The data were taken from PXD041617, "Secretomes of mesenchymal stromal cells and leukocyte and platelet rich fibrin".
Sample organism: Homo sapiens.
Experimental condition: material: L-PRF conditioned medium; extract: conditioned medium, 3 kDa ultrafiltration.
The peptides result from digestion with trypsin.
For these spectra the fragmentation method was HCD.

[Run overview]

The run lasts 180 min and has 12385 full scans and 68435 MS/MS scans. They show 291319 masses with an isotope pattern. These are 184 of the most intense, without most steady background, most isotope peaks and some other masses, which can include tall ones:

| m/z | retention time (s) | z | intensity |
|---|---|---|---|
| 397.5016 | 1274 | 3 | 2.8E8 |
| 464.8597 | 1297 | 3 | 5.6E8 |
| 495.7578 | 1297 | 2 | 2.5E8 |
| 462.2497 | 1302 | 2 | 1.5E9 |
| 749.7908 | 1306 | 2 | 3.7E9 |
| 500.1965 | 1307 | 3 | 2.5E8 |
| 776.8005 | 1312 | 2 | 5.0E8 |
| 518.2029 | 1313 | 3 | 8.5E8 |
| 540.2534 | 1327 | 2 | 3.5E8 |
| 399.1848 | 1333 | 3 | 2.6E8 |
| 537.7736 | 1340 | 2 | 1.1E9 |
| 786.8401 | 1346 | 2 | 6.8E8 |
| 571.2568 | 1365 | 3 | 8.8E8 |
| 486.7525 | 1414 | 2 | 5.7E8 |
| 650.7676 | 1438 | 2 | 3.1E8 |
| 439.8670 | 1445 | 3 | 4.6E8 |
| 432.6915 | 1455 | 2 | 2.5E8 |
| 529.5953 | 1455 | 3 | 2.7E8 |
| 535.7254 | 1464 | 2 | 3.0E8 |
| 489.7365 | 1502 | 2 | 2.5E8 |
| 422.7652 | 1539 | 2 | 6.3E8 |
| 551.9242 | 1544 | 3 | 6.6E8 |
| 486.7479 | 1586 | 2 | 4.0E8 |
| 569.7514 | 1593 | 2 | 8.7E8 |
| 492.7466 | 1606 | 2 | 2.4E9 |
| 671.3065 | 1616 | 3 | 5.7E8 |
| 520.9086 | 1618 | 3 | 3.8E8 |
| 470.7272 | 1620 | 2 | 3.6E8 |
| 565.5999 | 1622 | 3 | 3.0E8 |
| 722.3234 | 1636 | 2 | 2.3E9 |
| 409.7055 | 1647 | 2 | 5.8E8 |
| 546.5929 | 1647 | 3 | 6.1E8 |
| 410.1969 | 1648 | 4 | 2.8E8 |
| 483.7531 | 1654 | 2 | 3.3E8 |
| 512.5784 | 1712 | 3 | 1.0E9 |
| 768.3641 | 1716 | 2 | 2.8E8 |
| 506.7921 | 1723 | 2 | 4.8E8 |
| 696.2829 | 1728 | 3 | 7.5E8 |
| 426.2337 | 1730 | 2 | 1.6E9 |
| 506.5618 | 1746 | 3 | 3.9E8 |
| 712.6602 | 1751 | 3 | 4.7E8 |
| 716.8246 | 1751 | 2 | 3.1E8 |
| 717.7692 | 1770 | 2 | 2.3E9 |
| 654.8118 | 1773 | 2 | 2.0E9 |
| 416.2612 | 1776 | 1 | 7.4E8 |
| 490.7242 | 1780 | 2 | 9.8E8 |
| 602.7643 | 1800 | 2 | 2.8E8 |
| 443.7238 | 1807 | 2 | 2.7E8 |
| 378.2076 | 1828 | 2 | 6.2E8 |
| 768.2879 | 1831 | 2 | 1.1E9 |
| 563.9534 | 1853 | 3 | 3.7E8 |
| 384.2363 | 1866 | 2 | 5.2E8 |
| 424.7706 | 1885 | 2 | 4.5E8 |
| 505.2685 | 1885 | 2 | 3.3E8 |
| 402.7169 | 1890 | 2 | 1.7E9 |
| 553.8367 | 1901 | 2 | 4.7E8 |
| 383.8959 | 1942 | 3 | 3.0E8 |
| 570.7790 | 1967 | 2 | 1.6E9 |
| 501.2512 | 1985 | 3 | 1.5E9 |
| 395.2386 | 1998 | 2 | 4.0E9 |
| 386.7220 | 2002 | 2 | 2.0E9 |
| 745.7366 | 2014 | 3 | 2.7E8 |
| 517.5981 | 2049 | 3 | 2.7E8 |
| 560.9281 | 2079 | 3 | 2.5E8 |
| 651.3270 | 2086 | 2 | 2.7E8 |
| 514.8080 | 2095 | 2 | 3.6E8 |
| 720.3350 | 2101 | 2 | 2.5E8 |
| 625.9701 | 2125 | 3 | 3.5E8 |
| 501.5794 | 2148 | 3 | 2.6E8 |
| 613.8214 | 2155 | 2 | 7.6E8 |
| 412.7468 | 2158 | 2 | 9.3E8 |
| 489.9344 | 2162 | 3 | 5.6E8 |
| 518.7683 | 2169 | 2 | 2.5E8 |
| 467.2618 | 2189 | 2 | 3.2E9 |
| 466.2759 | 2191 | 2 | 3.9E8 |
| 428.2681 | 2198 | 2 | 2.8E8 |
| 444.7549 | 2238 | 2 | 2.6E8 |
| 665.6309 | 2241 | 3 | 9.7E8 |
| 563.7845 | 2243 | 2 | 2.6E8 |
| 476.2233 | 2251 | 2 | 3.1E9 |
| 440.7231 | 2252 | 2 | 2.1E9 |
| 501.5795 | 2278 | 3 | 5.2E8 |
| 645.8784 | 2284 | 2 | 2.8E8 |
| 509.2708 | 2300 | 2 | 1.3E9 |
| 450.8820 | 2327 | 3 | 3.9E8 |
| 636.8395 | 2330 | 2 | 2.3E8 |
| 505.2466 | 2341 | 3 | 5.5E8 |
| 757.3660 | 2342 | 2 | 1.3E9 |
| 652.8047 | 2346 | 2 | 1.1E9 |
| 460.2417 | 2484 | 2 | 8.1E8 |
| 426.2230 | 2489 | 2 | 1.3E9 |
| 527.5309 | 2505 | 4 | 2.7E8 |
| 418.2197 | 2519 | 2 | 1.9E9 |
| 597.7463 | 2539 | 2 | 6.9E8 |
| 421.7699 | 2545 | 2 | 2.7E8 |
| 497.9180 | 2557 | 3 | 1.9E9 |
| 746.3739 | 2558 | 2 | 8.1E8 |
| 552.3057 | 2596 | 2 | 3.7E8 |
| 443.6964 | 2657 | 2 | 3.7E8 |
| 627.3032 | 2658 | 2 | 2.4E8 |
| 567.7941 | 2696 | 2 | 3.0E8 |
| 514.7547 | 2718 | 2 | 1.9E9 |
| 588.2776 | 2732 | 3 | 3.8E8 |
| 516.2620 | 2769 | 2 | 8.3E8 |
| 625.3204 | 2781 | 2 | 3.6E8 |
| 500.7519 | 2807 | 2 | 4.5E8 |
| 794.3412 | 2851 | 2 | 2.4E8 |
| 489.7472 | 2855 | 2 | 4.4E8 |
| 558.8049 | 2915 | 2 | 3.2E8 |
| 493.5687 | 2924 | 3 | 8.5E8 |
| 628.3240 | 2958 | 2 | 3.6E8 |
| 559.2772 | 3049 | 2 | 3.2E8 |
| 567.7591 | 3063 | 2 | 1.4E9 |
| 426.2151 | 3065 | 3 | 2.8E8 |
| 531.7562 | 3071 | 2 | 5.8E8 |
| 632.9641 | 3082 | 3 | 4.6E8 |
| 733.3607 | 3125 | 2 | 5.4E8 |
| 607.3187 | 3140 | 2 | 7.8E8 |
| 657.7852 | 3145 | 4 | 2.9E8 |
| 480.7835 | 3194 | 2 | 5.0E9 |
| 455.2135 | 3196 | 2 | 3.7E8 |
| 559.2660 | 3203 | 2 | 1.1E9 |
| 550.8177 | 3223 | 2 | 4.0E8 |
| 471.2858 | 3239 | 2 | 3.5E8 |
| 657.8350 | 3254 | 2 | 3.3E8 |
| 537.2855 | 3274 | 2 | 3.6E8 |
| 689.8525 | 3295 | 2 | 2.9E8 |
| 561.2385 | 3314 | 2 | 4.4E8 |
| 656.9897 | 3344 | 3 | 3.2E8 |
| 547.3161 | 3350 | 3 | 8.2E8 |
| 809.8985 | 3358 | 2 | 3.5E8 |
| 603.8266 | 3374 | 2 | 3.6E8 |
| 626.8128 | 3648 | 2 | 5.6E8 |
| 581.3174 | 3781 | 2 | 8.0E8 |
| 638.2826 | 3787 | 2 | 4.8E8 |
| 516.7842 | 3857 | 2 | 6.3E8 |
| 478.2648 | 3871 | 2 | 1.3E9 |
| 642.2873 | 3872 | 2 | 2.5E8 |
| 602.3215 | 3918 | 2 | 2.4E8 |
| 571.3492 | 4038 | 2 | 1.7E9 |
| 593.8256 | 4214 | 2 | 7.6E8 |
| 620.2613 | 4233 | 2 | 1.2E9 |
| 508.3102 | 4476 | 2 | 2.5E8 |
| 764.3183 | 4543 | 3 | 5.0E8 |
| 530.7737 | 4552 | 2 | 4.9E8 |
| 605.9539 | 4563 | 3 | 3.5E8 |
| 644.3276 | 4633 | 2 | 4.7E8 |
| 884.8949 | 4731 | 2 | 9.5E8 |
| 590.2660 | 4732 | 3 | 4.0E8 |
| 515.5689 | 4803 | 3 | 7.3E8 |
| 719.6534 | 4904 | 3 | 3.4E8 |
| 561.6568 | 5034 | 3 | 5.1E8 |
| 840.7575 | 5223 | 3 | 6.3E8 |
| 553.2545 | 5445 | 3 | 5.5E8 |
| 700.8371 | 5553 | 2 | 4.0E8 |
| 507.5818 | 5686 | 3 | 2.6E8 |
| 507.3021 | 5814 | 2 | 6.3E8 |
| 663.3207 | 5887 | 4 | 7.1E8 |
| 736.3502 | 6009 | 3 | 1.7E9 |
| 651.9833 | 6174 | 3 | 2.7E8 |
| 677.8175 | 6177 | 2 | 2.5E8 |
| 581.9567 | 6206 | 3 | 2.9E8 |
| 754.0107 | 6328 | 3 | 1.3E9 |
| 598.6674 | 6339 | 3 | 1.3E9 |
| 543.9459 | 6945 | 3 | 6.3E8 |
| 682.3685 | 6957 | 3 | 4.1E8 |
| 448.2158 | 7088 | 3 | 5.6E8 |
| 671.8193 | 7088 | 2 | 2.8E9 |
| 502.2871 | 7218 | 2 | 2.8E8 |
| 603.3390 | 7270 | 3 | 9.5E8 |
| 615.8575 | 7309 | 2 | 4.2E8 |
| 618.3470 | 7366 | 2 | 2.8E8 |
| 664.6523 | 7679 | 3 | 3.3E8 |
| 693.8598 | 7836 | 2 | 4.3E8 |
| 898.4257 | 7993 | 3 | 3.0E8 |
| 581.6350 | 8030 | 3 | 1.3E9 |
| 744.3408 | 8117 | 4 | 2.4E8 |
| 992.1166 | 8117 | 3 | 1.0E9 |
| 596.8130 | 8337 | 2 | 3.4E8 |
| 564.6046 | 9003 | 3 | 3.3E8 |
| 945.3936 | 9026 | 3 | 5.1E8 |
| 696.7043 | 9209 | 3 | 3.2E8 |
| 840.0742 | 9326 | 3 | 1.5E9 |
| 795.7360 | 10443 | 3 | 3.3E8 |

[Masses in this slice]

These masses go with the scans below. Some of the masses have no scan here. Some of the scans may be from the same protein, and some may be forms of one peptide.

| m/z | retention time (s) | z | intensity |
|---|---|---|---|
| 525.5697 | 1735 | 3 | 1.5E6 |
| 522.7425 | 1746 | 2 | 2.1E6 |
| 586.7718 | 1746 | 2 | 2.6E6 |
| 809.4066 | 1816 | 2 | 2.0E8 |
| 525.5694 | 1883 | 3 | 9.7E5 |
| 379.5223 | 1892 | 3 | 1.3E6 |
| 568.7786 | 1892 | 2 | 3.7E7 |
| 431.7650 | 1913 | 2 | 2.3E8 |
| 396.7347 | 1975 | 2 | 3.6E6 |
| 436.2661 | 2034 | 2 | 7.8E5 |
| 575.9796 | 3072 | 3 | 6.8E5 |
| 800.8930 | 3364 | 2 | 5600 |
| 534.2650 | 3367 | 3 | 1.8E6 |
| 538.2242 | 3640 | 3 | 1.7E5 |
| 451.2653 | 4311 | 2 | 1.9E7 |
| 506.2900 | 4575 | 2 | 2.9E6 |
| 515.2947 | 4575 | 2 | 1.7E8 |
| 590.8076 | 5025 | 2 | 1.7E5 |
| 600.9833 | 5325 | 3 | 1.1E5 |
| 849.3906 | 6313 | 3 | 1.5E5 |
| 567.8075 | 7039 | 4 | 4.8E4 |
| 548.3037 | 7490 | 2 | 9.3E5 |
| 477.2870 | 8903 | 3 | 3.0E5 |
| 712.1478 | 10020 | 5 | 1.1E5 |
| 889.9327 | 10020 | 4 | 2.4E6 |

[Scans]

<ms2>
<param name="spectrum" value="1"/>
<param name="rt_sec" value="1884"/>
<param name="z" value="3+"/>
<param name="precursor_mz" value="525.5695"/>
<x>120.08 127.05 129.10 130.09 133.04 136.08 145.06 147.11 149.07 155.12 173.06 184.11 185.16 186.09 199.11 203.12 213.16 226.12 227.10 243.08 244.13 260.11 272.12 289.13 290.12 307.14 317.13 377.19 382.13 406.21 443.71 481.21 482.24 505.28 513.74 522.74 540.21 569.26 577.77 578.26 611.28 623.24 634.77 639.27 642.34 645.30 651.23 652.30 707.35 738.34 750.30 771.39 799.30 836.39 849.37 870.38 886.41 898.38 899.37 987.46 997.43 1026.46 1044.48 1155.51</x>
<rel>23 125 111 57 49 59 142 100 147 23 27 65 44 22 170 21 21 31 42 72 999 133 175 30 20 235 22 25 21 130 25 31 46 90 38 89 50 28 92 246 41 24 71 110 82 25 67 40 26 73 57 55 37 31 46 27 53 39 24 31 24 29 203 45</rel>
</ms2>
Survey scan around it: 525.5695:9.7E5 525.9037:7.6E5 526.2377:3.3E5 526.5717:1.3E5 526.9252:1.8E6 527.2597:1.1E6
First choice: (cam)-DVMQGTDEHVVC(cam)K, likely / D(cam)VMQGTDEHVVC(cam)K, long shot
From: Immunoglobulin heavy constant mu (IGHM, P01871)
What each peak is (top candidate): y1-H2O (129.10), y1-NH3 (130.09), Imm-C(cam) (133.04), a1 (145.06), y1 (147.11), b1 (173.06), int(QG) (186.09), a2 (244.13), int(MQ) (260.11), b2 (272.12), y2-H2O (289.13), y2-NH3 (290.12), y2 (307.14), int(MQG) (317.13), y6-H2O²⁺ (377.19), int(DEH) (382.13), y3 (406.21), y7²⁺ (443.71), int(DEHV) (481.21), y4 (505.28), y9-H2O²⁺ (513.74), y9²⁺ (522.74), y10-H2O²⁺ (577.77), y10-NH3²⁺ (578.26), y5 (642.34), y11²⁺ (652.30), y7 (886.41), y8 (987.46), y9-H2O (1026.46), y9 (1044.48), y10-NH3 (1155.51)

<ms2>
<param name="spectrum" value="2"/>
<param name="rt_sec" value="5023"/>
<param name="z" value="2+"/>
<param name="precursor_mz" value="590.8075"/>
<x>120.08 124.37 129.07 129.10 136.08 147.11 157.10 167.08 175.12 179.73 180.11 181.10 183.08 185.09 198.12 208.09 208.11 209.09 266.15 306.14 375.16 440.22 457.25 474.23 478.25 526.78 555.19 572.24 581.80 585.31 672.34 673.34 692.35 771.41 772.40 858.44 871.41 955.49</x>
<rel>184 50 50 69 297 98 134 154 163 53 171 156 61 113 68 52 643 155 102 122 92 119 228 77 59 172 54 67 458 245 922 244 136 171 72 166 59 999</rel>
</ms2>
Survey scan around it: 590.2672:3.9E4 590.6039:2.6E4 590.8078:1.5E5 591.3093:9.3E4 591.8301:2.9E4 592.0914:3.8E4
First choice: QPPSVSGAPGQR, near certain
From: Immunoglobulin lambda variable 1-40 (IGLV1-40, P01703) (or a close relative)
What each peak is: int(GA) (129.07), int(PS-CO) (157.10), int(PS-H2O) (167.08), y1 (175.12), int(PS) (185.09), a2 (198.12), b2-H2O (208.11), b2-NH3 (209.09), b3-NH3 (306.14), y4-NH3 (440.22), y4 (457.25), y10²⁺ (478.25), y11²⁺ (526.78), precursor-H2O²⁺ (581.80), y6 (585.31), y7 (672.34), y8 (771.41), y9 (858.44), y10 (955.49)

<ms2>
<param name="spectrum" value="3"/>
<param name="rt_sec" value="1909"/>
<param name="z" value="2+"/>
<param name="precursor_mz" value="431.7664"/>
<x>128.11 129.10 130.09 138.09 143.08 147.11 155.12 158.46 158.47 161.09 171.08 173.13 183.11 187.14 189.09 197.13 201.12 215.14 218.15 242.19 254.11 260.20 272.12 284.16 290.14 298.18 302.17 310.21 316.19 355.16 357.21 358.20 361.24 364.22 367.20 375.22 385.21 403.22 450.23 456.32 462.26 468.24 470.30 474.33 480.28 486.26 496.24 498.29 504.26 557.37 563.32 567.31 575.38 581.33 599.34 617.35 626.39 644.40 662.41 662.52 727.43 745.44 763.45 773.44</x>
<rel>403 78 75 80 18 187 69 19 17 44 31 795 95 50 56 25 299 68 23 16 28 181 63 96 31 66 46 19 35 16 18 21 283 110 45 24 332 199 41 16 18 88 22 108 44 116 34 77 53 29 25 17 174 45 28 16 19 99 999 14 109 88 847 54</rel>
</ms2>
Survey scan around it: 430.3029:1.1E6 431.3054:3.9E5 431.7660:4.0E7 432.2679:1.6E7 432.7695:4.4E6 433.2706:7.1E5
First choice: VTSTLTIK, near certain
From: Immunoglobulin heavy constant mu (IGHM, P01871) (or a close relative)
What each peak is: y1-H2O (129.10), y1-NH3 (130.09), y1 (147.11), int(TS-CO) (161.09), int(TS-H2O) (171.08), a2 (173.13), b2-H2O (183.11), int(TL-CO) (187.14), int(TS) (189.09), int(TL-H2O) (197.13), b2 (201.12), int(TL) (215.14), y2-H2O (242.19), y2 (260.20), int(TST-H2O) (272.12), int(STL-H2O) (284.16), int(TST) (290.14), int(TLT-H2O) (298.18), int(STL) (302.17), int(TLT) (316.19), y3 (361.24), int(TSTL) (403.22), y4-H2O (456.32), y4 (474.33), y5-H2O (557.37), y5 (575.38), y6-H2O (644.40), y6 (662.41), y7-H2O (745.44), y7 (763.45)

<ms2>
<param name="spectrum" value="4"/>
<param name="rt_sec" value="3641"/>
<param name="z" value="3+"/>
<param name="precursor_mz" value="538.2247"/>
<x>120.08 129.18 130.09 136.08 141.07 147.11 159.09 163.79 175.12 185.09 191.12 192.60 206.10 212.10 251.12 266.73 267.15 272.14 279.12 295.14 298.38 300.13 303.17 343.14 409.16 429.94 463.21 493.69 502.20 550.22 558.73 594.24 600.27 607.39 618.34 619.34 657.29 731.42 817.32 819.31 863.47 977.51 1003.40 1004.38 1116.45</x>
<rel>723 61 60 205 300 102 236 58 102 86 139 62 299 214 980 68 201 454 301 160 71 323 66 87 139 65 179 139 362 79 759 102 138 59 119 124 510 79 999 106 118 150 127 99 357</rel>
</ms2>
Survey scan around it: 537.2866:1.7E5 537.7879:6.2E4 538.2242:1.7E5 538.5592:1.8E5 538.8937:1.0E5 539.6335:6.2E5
First choice: MFFAP(ox)WC(cam)GHC(cam)QR, near certain
From: Thioredoxin domain-containing protein 5 (TXNDC5, Q8NBS9)
What each peak is: Imm-F (120.08), Imm-W (159.09), y1 (175.12), int(AP(ox)) (185.09), a2 (251.12), int(FF-CO) (267.15), int(P(ox)W-CO) (272.14), b2 (279.12), int(FF) (295.14), int(P(ox)W) (300.13), y2 (303.17), y6²⁺ (409.16), y3 (463.21), y7-NH3²⁺ (493.69), y7²⁺ (502.20), y8-NH3²⁺ (550.22), y8²⁺ (558.73), y9²⁺ (594.24), y4 (600.27), y5 (657.29), y6 (817.32), y7 (1003.40), y8 (1116.45)

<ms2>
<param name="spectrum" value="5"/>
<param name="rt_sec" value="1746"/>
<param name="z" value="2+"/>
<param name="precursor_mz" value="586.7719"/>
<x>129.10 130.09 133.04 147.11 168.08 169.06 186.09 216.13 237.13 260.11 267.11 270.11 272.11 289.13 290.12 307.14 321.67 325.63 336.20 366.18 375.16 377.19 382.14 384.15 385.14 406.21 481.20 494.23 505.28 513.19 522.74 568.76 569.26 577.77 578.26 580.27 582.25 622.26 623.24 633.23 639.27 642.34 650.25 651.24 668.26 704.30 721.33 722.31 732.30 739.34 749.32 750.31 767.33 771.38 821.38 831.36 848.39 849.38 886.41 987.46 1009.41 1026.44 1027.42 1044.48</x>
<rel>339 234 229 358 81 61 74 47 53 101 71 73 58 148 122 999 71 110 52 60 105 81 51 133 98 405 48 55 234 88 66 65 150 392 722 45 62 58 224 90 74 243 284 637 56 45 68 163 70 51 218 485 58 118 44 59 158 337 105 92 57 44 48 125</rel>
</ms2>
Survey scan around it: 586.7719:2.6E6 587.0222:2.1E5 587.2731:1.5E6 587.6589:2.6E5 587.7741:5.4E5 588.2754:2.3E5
First choice: QGTDEHVVC(cam)K, near certain
From: Immunoglobulin heavy constant mu (IGHM, P01871)
What each peak is: y1-H2O (129.10), y1-NH3 (130.09), Imm-C(cam) (133.04), y1 (147.11), b2-H2O (168.08), b2-NH3 (169.06), b2 (186.09), int(HV) (237.13), int(VC(cam)) (260.11), int(EH) (267.11), b3-NH3 (270.11), y2-H2O (289.13), y2-NH3 (290.12), y2 (307.14), y5²⁺ (321.67), b6-H2O²⁺ (325.63), int(HVV) (336.20), int(EHV) (366.18), b7-H2O²⁺ (375.16), y6-H2O²⁺ (377.19), int(DEH) (382.14), b4-H2O (384.15), b4-NH3 (385.14), y3 (406.21), int(DEHV) (481.20), y8²⁺ (494.23), y4 (505.28), b5-H2O (513.19), y9²⁺ (522.74), precursor-H2O²⁺ (577.77), precursor-NH3²⁺ (578.26), y5 (642.34), b6-H2O (650.25), b6-NH3 (651.24), b6 (668.26), a7 (739.34), b7-H2O (749.32), b7-NH3 (750.31), b7 (767.33), y6 (771.38), b8-H2O (848.39), b8-NH3 (849.38), y7 (886.41), y8 (987.46), b9-NH3 (1009.41), b9 (1026.44), y9 (1044.48)

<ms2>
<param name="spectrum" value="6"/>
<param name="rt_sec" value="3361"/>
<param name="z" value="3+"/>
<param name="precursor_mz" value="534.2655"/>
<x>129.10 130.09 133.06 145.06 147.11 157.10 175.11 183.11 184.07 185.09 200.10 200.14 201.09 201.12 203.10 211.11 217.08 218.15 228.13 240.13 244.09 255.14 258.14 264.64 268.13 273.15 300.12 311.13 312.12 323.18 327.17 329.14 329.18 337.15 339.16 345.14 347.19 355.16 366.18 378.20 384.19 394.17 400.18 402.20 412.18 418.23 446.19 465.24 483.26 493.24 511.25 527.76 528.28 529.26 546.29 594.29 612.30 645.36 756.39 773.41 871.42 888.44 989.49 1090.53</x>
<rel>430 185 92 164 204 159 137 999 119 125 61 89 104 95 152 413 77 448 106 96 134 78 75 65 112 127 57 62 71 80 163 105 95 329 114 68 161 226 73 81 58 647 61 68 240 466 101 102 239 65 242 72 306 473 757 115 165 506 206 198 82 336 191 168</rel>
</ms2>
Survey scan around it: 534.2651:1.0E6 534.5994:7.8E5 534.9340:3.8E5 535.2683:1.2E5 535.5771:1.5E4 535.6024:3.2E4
First choice: (pyro)-QVGSGVTTDQVQAEAK, near certain
From: Immunoglobulin heavy constant mu (IGHM, P01871) (or a close relative)
What each peak is: y1-H2O (129.10), y1-NH3 (130.09), int(GS) (145.06), y1 (147.11), int(VG) (157.10), int(TT-CO) (175.11), a2 (183.11), int(TT-H2O) (185.09), int(QA) (200.10), y2-H2O (200.14), int(AE) (201.09), y2-NH3 (201.12), int(TT) (203.10), b2 (211.11), int(TD) (217.08), y2 (218.15), int(QV) (228.13), a3 (240.13), int(DQ) (244.09), int(GVT) (258.14), y5-H2O²⁺ (264.64), b3 (268.13), int(QAE-H2O) (311.13), y6²⁺ (323.18), a4 (327.17), int(QAE) (329.14), y3-H2O (329.18), b4-H2O (337.15), int(TDQ) (345.14), y3 (347.19), b4 (355.16), y7-H2O²⁺ (378.20), a5 (384.19), b5-H2O (394.17), int(QAEA) (400.18), b5 (412.18), y4 (418.23), int(TTDQ) (446.19), a6 (483.26), b6-H2O (493.24), b6 (511.25), y5-H2O (528.28), y5-NH3 (529.26), y5 (546.29), b7-H2O (594.29), b7 (612.30), y6 (645.36), y7-NH3 (756.39), y7 (773.41), y8-NH3 (871.42), y8 (888.44), y9 (989.49), y10 (1090.53)

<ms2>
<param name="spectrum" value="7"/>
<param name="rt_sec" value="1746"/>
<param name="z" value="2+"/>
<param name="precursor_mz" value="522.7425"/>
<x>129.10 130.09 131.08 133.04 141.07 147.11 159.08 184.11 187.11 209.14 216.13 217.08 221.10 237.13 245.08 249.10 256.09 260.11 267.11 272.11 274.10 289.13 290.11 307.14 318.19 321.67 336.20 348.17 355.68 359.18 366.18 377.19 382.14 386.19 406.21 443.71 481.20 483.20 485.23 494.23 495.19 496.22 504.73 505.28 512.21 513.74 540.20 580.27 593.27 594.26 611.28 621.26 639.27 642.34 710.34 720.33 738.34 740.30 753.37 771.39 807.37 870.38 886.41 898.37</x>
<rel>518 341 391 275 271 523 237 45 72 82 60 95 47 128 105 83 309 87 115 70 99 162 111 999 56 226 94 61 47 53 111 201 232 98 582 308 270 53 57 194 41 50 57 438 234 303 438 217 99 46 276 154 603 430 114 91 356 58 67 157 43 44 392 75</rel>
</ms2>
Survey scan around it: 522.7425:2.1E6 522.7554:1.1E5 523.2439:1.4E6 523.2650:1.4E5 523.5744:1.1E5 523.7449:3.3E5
Relative to scan 5, this peptide measures about 128.06 Da lighter. The two peak together, so the shorter may have broken off the longer in the ion source. Shared peaks include that scan's y2, y3, y4, y5, y5²⁺, y6, y7 and y8²⁺. Shifted by that mass: that scan's b6 to 540.20 (b5 here), b7 to 639.27 (b6 here), b9 to 898.37 (b8 here).
First choice: GTDEHVVC(cam)K, near certain
From: Immunoglobulin heavy constant mu (IGHM, P01871)
What each peak is: y1-H2O (129.10), y1-NH3 (130.09), a2 (131.08), Imm-C(cam) (133.04), b2-H2O (141.07), y1 (147.11), b2 (159.08), int(HV-CO) (209.14), int(TD) (217.08), int(HV) (237.13), int(DE) (245.08), int(EH-H2O) (249.10), b3-H2O (256.09), int(VC(cam)) (260.11), int(EH) (267.11), b3 (274.10), y2-H2O (289.13), y2-NH3 (290.11), y2 (307.14), y5²⁺ (321.67), int(HVV) (336.20), int(EHV-H2O) (348.17), int(VVC(cam)) (359.18), int(EHV) (366.18), y6-H2O²⁺ (377.19), int(DEH) (382.14), y6²⁺ (386.19), y3 (406.21), y7²⁺ (443.71), int(DEHV) (481.20), y8-H2O²⁺ (485.23), y8²⁺ (494.23), y4 (505.28), a5 (512.21), precursor-H2O²⁺ (513.74), b5 (540.20), a6 (611.28), b6-H2O (621.26), b6 (639.27), y5 (642.34), a7 (710.34), b7-H2O (720.33), b7 (738.34), y6-H2O (753.37), y6 (771.39), a8 (870.38), y7 (886.41), b8 (898.37)

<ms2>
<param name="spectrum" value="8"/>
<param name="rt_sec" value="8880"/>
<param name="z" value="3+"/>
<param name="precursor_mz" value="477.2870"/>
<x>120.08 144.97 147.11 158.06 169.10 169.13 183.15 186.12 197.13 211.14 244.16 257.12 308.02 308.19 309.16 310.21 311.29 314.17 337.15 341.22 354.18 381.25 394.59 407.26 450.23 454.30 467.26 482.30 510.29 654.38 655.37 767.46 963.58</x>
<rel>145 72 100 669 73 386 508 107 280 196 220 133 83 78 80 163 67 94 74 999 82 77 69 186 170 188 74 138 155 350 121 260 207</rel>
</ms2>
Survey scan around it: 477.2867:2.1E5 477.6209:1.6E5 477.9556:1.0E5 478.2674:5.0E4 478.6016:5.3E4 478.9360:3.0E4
First choice: (carb)-NVPLPVIAELPPK, very likely
From: Immunoglobulin heavy constant mu (IGHM, P01871) (or a close relative)
What each peak is: y1 (147.11), b1 (158.06), int(VP-CO) (169.13), int(PL-CO) (183.15), int(VP) (197.13), int(PL) (211.14), y2 (244.16), b2 (257.12), int(VPL) (310.21), int(IAE) (314.17), b3-NH3 (337.15), y3 (341.22), b3 (354.18), int(PVIA) (381.25), int(VPLP) (407.26), b4-NH3 (450.23), y4 (454.30), b4 (467.26), y9²⁺ (482.30), int(PVIAE) (510.29), y6 (654.38), y7 (767.46), y9 (963.58)

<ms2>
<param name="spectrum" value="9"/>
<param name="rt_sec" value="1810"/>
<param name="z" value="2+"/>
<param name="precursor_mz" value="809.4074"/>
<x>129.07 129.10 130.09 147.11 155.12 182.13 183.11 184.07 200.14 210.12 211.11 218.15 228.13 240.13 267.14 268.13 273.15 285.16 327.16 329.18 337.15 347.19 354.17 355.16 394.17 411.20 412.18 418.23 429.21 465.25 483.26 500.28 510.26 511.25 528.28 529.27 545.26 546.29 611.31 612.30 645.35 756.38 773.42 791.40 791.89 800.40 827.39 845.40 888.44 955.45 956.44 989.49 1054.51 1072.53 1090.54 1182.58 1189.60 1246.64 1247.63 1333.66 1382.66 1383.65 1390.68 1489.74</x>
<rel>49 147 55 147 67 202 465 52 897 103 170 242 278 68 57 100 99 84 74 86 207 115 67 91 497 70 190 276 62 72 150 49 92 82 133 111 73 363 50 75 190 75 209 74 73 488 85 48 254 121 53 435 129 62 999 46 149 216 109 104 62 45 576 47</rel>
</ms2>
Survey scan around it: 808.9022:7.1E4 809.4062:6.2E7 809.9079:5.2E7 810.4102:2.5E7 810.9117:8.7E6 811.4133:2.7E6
Against scan 6, this peptide measures about 17.03 Da heavier. Recurring here: scan 6's y3, y4, y5, y6, y7, y8, y9 and y10. Moved by the same mass: scan 6's b2 to 228.13, b3 to 285.16, b5 to 429.21, b6 to 528.28.
First choice: QVGSGVTTDQVQAEAK, near certain
From: Immunoglobulin heavy constant mu (IGHM, P01871) (or a close relative)
What each peak is: y1-H2O (129.10), y1-NH3 (130.09), y1 (147.11), a2 (200.14), b2-H2O (210.12), b2-NH3 (211.11), y2 (218.15), b2 (228.13), b3-H2O (267.14), b3-NH3 (268.13), b3 (285.16), y3-H2O (329.18), y3 (347.19), b4-H2O (354.17), b4-NH3 (355.16), b5-H2O (411.20), b5-NH3 (412.18), y4 (418.23), b5 (429.21), b6-H2O (510.26), b6-NH3 (511.25), b6 (528.28), y5-NH3 (529.27), y5 (546.29), b7-H2O (611.31), b7-NH3 (612.30), y6 (645.35), y7-NH3 (756.38), y7 (773.42), precursor-H2O²⁺ (800.40), b9-H2O (827.39), b9 (845.40), y8 (888.44), b10-H2O (955.45), b10-NH3 (956.44), y9 (989.49), b11-H2O (1054.51), b11 (1072.53), y10 (1090.54), b12-H2O (1182.58), y11 (1189.60), y13 (1333.66), b14-H2O (1382.66), b14-NH3 (1383.65), y14 (1390.68), y15 (1489.74)

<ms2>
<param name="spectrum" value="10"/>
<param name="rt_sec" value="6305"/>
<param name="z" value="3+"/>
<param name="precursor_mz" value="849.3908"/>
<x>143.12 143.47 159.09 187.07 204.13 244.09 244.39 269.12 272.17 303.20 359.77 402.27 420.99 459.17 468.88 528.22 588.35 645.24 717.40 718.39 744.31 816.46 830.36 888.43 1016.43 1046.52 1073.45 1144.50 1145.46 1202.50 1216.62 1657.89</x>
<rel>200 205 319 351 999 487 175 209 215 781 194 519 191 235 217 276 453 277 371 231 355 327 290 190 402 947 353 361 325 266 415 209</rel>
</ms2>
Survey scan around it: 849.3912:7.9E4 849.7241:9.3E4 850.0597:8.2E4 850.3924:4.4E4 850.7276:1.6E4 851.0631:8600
First choice: NGPFGHGYGEGAGEGIDDVEWVVGK, near certain
From: EH domain-containing protein 1 (EHD1, Q9H4M9)
What each peak is: Imm-W (159.09), int(GE) (187.07), y2 (204.13), int(GEG) (244.09), b3 (269.12), y3 (303.20), y4 (402.27), b11-H2O²⁺ (528.22), y5 (588.35), y6 (717.40), y7 (816.46), b8 (830.36), b10 (1016.43), y9 (1046.52), b11 (1073.45), b12 (1144.50), y11 (1216.62)

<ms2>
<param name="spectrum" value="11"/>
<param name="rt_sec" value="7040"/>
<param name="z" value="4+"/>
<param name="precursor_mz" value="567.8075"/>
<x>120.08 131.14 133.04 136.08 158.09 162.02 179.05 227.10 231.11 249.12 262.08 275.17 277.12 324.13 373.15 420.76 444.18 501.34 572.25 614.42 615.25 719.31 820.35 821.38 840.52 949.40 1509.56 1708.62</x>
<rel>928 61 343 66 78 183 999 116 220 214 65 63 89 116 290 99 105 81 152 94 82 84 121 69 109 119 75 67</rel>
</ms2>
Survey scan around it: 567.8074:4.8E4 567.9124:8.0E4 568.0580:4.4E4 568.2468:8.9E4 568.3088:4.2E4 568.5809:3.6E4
First choice: C(cam)TIQVTHLAQEFPEIIIQK, very likely
From: Platelet endothelial cell adhesion molecule (PECAM1, P16284)
What each peak is: Imm-F (120.08), a1 (133.04), b2 (262.08), y2 (275.17), y7²⁺ (420.76), y4 (501.34), y5 (614.42), y7 (840.52)

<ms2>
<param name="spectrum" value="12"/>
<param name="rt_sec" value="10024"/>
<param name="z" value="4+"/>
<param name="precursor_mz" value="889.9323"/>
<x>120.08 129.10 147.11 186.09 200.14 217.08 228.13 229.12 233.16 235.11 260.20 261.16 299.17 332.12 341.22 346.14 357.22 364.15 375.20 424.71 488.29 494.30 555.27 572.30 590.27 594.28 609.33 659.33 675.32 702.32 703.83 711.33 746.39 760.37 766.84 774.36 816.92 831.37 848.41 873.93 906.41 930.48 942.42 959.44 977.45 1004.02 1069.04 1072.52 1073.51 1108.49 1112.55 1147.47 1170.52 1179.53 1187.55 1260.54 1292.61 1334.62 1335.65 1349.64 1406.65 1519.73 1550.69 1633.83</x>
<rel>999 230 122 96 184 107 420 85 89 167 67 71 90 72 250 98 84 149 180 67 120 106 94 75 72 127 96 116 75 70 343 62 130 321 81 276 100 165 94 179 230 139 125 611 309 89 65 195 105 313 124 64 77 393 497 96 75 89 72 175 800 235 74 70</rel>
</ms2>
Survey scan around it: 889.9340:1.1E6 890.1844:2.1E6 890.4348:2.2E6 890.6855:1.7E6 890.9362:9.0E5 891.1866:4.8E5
First choice: KLDTNSDGQLDFSEFLNLIGGLAMAC(cam)HDSFLK, near certain
From: Protein S100-A11 (S100A11, P31949)
What each peak is: Imm-F (120.08), y1-H2O (129.10), y1 (147.11), int(GQ) (186.09), int(LN-CO) (200.14), int(LN) (228.13), int(LD) (229.12), int(FL-CO) (233.16), int(FS) (235.11), y2 (260.20), int(FL) (261.16), int(GQL) (299.17), int(LNL) (341.22), int(FSE-H2O) (346.14), b3 (357.22), int(FSE) (364.15), int(FLN) (375.20), int(FLNL) (488.29), y4 (494.30), b5-NH3 (555.27), b5 (572.30), y10²⁺ (590.27), b11²⁺ (594.28), y5 (609.33), b6 (659.33), y12²⁺ (675.32), b13-H2O²⁺ (702.32), y13²⁺ (703.83), b13²⁺ (711.33), y6 (746.39), y14²⁺ (760.37), b14-H2O²⁺ (766.84), b7 (774.36), y15²⁺ (816.92), b8 (831.37), y16²⁺ (873.93), y7 (906.41), y17²⁺ (930.48), b9-NH3 (942.42), b9 (959.44), y8 (977.45), y18²⁺ (1004.02), b10 (1072.52), y9 (1108.49), b11-NH3 (1170.52), y10 (1179.53), b11 (1187.55), y11 (1292.61), b12 (1334.62), y12 (1349.64), y13 (1406.65), y14 (1519.73), b14 (1550.69)

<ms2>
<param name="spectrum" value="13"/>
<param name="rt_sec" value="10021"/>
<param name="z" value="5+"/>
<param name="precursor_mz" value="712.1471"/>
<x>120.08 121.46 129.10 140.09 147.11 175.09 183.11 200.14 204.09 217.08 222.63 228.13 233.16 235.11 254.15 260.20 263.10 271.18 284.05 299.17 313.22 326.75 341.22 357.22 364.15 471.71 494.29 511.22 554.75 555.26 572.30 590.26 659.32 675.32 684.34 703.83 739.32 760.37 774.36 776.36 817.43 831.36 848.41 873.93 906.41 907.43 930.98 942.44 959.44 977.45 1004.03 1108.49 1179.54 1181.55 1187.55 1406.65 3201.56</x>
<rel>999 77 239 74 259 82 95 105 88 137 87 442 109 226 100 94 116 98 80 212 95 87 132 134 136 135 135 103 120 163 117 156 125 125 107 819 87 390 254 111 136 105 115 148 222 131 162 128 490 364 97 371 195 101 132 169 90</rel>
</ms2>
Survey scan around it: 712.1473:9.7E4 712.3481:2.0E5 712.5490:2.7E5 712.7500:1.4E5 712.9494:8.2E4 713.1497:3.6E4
Same neutral mass as scan 12, in a different charge state and at about the same time. Shared peaks include scan 12's y8, y9, y10²⁺, y12²⁺, y13, y13²⁺, y14²⁺ and y16²⁺.
First choice: KLDTNSDGQLDFSEFLNLIGGLAMAC(cam)HDSFLK, near certain
From: Protein S100-A11 (S100A11, P31949)
What each peak is: Imm-F (120.08), y1-H2O (129.10), y1 (147.11), int(LN-CO) (200.14), int(DT) (217.08), int(LN) (228.13), int(FS) (235.11), y2 (260.20), int(DF) (263.10), int(GQL) (299.17), int(LNL) (341.22), int(FSE) (364.15), b9-NH3²⁺ (471.71), y4 (494.29), int(FSEF) (511.22), y9²⁺ (554.75), y9²⁺ iso1 (555.26), b5 (572.30), y10²⁺ (590.26), y12²⁺ (675.32), y13²⁺ (703.83), y14²⁺ (760.37), b7 (774.36), y16²⁺ (873.93), y7 (906.41), b9 (959.44), y8 (977.45), y9 (1108.49), b11 (1187.55), y13 (1406.65)

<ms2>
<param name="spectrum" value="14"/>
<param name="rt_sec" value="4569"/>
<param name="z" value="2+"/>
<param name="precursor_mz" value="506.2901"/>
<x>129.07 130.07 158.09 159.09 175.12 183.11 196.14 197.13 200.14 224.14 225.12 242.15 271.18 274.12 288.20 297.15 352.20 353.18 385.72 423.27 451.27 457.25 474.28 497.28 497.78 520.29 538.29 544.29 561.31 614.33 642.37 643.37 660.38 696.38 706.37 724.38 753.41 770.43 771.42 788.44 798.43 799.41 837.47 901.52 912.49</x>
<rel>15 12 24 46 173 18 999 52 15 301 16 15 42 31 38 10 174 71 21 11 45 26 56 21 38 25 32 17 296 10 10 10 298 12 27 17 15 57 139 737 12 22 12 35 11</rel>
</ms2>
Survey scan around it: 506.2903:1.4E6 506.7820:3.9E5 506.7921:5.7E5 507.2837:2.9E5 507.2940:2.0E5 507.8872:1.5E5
First choice: not identified

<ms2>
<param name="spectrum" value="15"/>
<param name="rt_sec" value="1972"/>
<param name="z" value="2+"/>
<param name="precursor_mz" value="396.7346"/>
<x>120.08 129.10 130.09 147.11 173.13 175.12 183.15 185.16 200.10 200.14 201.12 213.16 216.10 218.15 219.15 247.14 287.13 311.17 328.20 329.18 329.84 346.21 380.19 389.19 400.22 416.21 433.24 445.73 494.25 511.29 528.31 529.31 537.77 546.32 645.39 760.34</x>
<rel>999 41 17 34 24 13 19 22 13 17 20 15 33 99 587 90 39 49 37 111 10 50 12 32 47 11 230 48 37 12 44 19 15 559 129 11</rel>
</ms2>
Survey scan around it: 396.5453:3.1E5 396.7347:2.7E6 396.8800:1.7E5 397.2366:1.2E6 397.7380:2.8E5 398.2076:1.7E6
First choice: FVLSQAK, very likely
From: Thioredoxin domain-containing protein 5 (TXNDC5, Q8NBS9)
What each peak is: Imm-F (120.08), y1-H2O (129.10), y1-NH3 (130.09), y1 (147.11), int(VL-CO) (185.16), int(QA) (200.10), y2-H2O (200.14), y2-NH3 (201.12), int(VL) (213.16), int(SQ) (216.10), y2 (218.15), a2 (219.15), b2 (247.14), int(SQA) (287.13), y3-H2O (328.20), y3-NH3 (329.18), y3 (346.21), int(LSQA) (400.22), y4-NH3 (416.21), y4 (433.24), y5-H2O (528.31), y5 (546.32), y6 (645.39)

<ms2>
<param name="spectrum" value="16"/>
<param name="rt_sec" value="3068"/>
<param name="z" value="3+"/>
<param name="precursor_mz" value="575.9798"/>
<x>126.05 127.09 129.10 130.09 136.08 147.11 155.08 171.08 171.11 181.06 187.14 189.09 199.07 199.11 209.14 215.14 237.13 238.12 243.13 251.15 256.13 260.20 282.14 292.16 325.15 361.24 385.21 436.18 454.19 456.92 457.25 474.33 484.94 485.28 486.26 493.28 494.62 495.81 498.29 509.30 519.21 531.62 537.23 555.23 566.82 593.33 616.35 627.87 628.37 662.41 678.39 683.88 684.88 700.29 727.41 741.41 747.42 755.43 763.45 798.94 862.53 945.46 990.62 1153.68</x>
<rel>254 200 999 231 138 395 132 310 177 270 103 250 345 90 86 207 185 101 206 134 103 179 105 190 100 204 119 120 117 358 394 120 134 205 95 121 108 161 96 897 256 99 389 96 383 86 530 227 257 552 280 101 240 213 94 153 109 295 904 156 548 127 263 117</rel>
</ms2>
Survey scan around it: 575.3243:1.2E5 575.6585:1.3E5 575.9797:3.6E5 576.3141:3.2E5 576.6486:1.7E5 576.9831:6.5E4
Compared with scan 3, the neutral mass is about 863.40 Da heavier. The peaks in common include scan 3's y1, y2, y3, y4, y6 and y7.
First choice: ESGPTTYKVTSTLTIK, near certain
From: Immunoglobulin heavy constant mu (IGHM, P01871) (or a close relative)
What each peak is: y1-H2O (129.10), y1-NH3 (130.09), Imm-Y (136.08), y1 (147.11), a2 (189.09), b2-H2O (199.07), int(GPT-H2O) (238.12), int(GPT) (256.13), y2 (260.20), y3 (361.24), b5-H2O (454.19), y4 (474.33), y9²⁺ (495.81), b6-H2O (555.23), y11²⁺ (627.87), y6 (662.41), y12²⁺ (678.39), y14²⁺ (755.43), y7 (763.45), y15²⁺ (798.94), y8 (862.53), b9-H2O (945.46), y9 (990.62), y10 (1153.68)

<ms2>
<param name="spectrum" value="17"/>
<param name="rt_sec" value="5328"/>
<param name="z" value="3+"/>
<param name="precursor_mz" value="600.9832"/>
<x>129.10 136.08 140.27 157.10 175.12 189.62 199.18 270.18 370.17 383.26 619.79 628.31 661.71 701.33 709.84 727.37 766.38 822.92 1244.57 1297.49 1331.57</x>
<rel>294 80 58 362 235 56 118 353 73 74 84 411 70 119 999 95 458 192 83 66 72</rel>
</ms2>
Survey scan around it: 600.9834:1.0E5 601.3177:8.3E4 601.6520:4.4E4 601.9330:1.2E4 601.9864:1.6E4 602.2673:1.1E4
First choice: (carb)-LLIYGNSNRPSGVPDR, toss-up
From: Immunoglobulin lambda variable 1-40 (IGLV1-40, P01703), if the peptide is right
What each peak is: a1 (129.10), Imm-Y (136.08), b1 (157.10), y1 (175.12), b2 (270.18), y3-NH3 (370.17), b3 (383.26), y12-NH3²⁺ (619.79), y12²⁺ (628.31), y13-NH3²⁺ (701.33), y13²⁺ (709.84), y7 (727.37), y14²⁺ (766.38), y15²⁺ (822.92)

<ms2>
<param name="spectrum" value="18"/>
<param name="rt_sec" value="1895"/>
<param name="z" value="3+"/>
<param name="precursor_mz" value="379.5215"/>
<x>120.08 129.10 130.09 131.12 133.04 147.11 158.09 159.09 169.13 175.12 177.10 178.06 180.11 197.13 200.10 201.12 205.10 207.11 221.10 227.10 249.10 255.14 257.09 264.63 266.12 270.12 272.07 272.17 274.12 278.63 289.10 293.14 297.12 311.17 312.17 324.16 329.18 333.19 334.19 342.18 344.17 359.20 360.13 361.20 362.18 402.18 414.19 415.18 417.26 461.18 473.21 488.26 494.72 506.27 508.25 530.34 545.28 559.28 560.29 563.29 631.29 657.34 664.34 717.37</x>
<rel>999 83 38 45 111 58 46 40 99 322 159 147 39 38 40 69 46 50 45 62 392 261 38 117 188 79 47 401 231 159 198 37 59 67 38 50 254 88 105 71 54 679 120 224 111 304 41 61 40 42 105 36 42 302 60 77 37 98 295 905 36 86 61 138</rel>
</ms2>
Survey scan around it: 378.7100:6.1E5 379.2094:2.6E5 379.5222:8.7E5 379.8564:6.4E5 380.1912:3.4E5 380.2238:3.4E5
First choice: IC(cam)QATGFSPR, near certain
From: Immunoglobulin heavy constant mu (IGHM, P01871) (or a close relative)
What each peak is: Imm-F (120.08), Imm-C(cam) (133.04), y1-NH3 (158.09), y1 (175.12), int(GF-CO) (177.10), y3²⁺ (180.11), int(QA) (200.10), int(GF) (205.10), y2-NH3 (255.14), y2 (272.17), b2 (274.12), int(C(cam)Q) (289.10), y6-NH3²⁺ (324.16), y3-NH3 (342.18), y3 (359.20), int(C(cam)QA) (360.13), b3 (402.18), int(C(cam)QAT) (461.18), b4 (473.21), y4-H2O (488.26), y4 (506.27), y5-H2O (545.28), y5 (563.29), b6 (631.29), y6 (664.34), y7-H2O (717.37)

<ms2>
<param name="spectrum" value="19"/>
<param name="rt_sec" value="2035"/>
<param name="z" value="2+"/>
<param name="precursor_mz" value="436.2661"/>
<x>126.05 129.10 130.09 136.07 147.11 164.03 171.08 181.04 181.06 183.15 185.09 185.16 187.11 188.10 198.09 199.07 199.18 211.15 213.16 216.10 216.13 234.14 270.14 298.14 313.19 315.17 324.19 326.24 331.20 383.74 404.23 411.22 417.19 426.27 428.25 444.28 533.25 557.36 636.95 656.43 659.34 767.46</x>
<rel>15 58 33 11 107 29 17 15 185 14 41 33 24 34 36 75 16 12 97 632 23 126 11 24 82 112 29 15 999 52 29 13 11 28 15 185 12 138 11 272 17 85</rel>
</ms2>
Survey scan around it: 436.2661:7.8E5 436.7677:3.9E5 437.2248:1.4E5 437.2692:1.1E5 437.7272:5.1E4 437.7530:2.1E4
First choice: SQVLLPSK, near certain
From: Immunoglobulin heavy constant mu (IGHM, P01871) (or a close relative)
What each peak is: y1-H2O (129.10), y1-NH3 (130.09), y1 (147.11), int(LP-CO) (183.15), int(PS) (185.09), int(VL-CO) (185.16), a2 (188.10), b2-H2O (198.09), b2-NH3 (199.07), int(LP) (211.15), int(VL) (213.16), b2 (216.10), y2-H2O (216.13), y2 (234.14), b3-NH3 (298.14), y3-H2O (313.19), b3 (315.17), int(VLL) (326.24), y3 (331.20), y7-H2O²⁺ (383.74), b4-NH3 (411.22), y4-H2O (426.27), b4 (428.25), y4 (444.28), y5 (557.36), y6 (656.43), y7-NH3 (767.46)

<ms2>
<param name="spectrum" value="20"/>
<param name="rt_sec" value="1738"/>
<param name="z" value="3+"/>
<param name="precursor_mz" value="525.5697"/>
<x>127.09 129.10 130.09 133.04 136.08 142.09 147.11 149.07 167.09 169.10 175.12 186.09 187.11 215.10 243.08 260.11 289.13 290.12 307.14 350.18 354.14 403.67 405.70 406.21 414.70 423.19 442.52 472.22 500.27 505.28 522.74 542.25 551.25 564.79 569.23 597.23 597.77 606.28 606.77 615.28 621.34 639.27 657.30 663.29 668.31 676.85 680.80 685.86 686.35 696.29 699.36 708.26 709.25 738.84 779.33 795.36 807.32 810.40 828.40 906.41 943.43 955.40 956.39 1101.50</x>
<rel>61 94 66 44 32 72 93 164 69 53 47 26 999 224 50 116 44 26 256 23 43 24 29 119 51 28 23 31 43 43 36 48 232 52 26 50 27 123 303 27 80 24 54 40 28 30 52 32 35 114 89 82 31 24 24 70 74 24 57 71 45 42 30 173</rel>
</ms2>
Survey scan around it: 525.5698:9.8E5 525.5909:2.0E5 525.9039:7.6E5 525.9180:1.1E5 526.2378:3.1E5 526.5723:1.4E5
Compared with scan 5, the neutral mass is about 402.16 Da heavier. Recurring here: scan 5's y1, y2, y3 and y4. Shifted by that mass, divided by the ion's charge: scan 5's y5²⁺ to 522.74 (y8²⁺ here).
First choice: DVMQGTDEH(cam)VVC(cam)K, very likely
From: Immunoglobulin heavy constant mu (IGHM, P01871)
What each peak is: y1-H2O (129.10), y1-NH3 (130.09), Imm-C(cam) (133.04), y1 (147.11), int(QG) (186.09), a2 (187.11), b2 (215.10), int(MQ) (260.11), y2-H2O (289.13), y2-NH3 (290.12), y2 (307.14), y5²⁺ (350.18), y6-H2O²⁺ (405.70), y3 (406.21), y6²⁺ (414.70), y7²⁺ (472.22), y4 (505.28), y8²⁺ (522.74), y9-H2O²⁺ (542.25), y9²⁺ (551.25), y10-H2O²⁺ (606.28), y10-NH3²⁺ (606.77), y10²⁺ (615.28), y11²⁺ (680.80), y5 (699.36), y6-H2O (810.40), y6 (828.40), y7 (943.43), y9 (1101.50)

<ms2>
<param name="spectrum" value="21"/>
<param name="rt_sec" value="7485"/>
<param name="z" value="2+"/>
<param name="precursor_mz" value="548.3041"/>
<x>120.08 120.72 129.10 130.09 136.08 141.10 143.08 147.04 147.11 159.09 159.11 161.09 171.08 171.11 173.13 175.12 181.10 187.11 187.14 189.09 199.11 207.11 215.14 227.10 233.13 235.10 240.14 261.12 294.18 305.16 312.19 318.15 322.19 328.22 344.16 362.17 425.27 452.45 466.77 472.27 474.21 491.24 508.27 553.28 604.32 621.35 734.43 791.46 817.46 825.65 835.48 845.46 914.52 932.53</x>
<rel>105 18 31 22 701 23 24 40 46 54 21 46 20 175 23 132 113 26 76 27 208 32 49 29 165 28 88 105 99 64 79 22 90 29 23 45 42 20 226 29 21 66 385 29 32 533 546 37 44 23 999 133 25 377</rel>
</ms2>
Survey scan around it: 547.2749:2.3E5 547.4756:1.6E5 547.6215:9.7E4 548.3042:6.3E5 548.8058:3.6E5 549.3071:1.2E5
First choice: YPTLLWFR, near certain
From: Thioredoxin domain-containing protein 5 (TXNDC5, Q8NBS9)
What each peak is: Imm-F (120.08), Imm-Y (136.08), Imm-W (159.09), int(PT-CO) (171.11), y1 (175.12), int(PT-H2O) (181.10), int(TL-CO) (187.14), int(PT) (199.11), int(TL) (215.14), a2 (233.13), b2 (261.12), int(PTL-H2O) (294.18), y2-NH3 (305.16), int(PTL) (312.19), y2 (322.19), int(TLL) (328.22), b3-H2O (344.16), b3 (362.17), int(PTLL) (425.27), y7²⁺ (466.77), y3-NH3 (491.24), y3 (508.27), y4-NH3 (604.32), y4 (621.35), y5 (734.43), y6-H2O (817.46), y6 (835.48), y7-H2O (914.52), y7 (932.53)

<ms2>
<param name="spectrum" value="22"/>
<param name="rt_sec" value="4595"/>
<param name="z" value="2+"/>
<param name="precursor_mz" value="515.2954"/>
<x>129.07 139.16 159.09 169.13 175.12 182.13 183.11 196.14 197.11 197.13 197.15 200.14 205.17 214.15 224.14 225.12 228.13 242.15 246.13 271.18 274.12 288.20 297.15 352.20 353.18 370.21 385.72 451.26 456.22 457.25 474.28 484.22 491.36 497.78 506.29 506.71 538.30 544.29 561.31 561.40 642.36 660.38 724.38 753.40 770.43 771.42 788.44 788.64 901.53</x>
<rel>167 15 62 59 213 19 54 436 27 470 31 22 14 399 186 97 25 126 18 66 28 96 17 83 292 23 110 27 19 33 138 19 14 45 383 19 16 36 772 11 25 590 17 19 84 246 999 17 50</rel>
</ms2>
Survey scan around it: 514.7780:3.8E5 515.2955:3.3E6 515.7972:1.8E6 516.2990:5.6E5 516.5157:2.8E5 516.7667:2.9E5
First choice: QIQVSWLR, near certain
From: Immunoglobulin heavy constant mu (IGHM, P01871)
What each peak is: Imm-W (159.09), y1 (175.12), int(QV-CO) (200.14), a2 (214.15), b2-H2O (224.14), b2-NH3 (225.12), int(QV) (228.13), b2 (242.15), int(SW-CO) (246.13), y2-NH3 (271.18), int(SW) (274.12), y2 (288.20), b3-H2O (352.20), b3-NH3 (353.18), b3 (370.21), y6-H2O²⁺ (385.72), y7²⁺ (451.26), y3-NH3 (457.25), y3 (474.28), precursor-H2O²⁺ (506.29), b5-H2O (538.30), y4-NH3 (544.29), y4 (561.31), y5-H2O (642.36), y5 (660.38), b6-H2O (724.38), y6-H2O (770.43), y6-NH3 (771.42), y6 (788.44), y7 (901.53)

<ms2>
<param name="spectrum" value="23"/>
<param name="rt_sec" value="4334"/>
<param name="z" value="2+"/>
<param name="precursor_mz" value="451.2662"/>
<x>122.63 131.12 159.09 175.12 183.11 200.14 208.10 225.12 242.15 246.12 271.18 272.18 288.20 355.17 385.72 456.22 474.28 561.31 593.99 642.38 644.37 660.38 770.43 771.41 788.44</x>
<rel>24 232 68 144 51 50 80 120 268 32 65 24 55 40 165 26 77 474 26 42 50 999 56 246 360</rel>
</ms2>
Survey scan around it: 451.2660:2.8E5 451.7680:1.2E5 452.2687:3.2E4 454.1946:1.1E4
Against scan 22, this peptide measures about 128.06 Da lighter. Recurring here: that scan's y1, y2, y3, y4, y5 and y6. Moved by the same mass: scan 22's b3 to 242.15 (b2 here).
First choice: IQVSWLR, near certain
From: Immunoglobulin heavy constant mu (IGHM, P01871)
What each peak is: Imm-W (159.09), y1 (175.12), b2-NH3 (225.12), b2 (242.15), y2-NH3 (271.18), y2 (288.20), y6-H2O²⁺ (385.72), y3 (474.28), y4 (561.31), y5 (660.38), y6-H2O (770.43), y6-NH3 (771.41), y6 (788.44)

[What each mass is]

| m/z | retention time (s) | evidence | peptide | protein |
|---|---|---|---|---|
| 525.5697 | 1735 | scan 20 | DVMQGTDEH(cam)VVC(cam)K | IGHM |
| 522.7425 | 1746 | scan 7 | GTDEHVVC(cam)K | IGHM |
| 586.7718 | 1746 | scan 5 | QGTDEHVVC(cam)K | IGHM |
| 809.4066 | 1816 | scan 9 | QVGSGVTTDQVQAEAK | IGHM (or a close relative) |
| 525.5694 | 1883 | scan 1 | (cam)-DVMQGTDEHVVC(cam)K (site uncertain) | IGHM |
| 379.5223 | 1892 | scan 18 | IC(cam)QATGFSPR | IGHM (or a close relative) |
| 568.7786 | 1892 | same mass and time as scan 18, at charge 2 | IC(cam)QATGFSPR | IGHM (or a close relative) |
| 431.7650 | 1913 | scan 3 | VTSTLTIK | IGHM (or a close relative) |
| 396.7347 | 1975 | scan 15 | FVLSQAK | TXNDC5 |
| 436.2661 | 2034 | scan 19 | SQVLLPSK | IGHM (or a close relative) |
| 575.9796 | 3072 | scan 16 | ESGPTTYKVTSTLTIK | IGHM (or a close relative) |
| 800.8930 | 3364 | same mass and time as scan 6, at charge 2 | (pyro)-QVGSGVTTDQVQAEAK | IGHM (or a close relative) |
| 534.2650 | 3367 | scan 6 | (pyro)-QVGSGVTTDQVQAEAK | IGHM (or a close relative) |
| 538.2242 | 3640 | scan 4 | MFFAP(ox)WC(cam)GHC(cam)QR | TXNDC5 |
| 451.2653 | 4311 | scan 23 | IQVSWLR | IGHM |
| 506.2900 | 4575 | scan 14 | not assigned | - |
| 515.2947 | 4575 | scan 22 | QIQVSWLR | IGHM |
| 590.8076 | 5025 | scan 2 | QPPSVSGAPGQR | IGLV1-40 (or a close relative) |
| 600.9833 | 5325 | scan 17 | (carb)-LLIYGNSNRPSGVPDR (only a guess) | IGLV1-40, if the peptide is right |
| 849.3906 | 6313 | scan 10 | NGPFGHGYGEGAGEGIDDVEWVVGK | EHD1 |
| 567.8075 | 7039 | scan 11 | C(cam)TIQVTHLAQEFPEIIIQK | PECAM1 |
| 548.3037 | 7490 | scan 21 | YPTLLWFR | TXNDC5 |
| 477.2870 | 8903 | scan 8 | (carb)-NVPLPVIAELPPK | IGHM (or a close relative) |
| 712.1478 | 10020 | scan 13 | KLDTNSDGQLDFSEFLNLIGGLAMAC(cam)HDSFLK | S100A11 |
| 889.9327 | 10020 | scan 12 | KLDTNSDGQLDFSEFLNLIGGLAMAC(cam)HDSFLK | S100A11 |

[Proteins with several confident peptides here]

- Scans 1, 3, 5, 6, 7, 8, 9, 16, 18, 19, 20, 22 and 23: 11 peptides of Immunoglobulin heavy constant mu (IGHM, P01871). These scans cover residues 69-89, 100-112, 133-150 and 154-185 of its 474 residues. 6 of the peptides could also come from a close relative.
- Scans 4, 15 and 21: 3 peptides of Thioredoxin domain-containing protein 5 (TXNDC5, Q8NBS9). These scans cover residues 83-94, 262-269 and 423-429 of its 432 residues.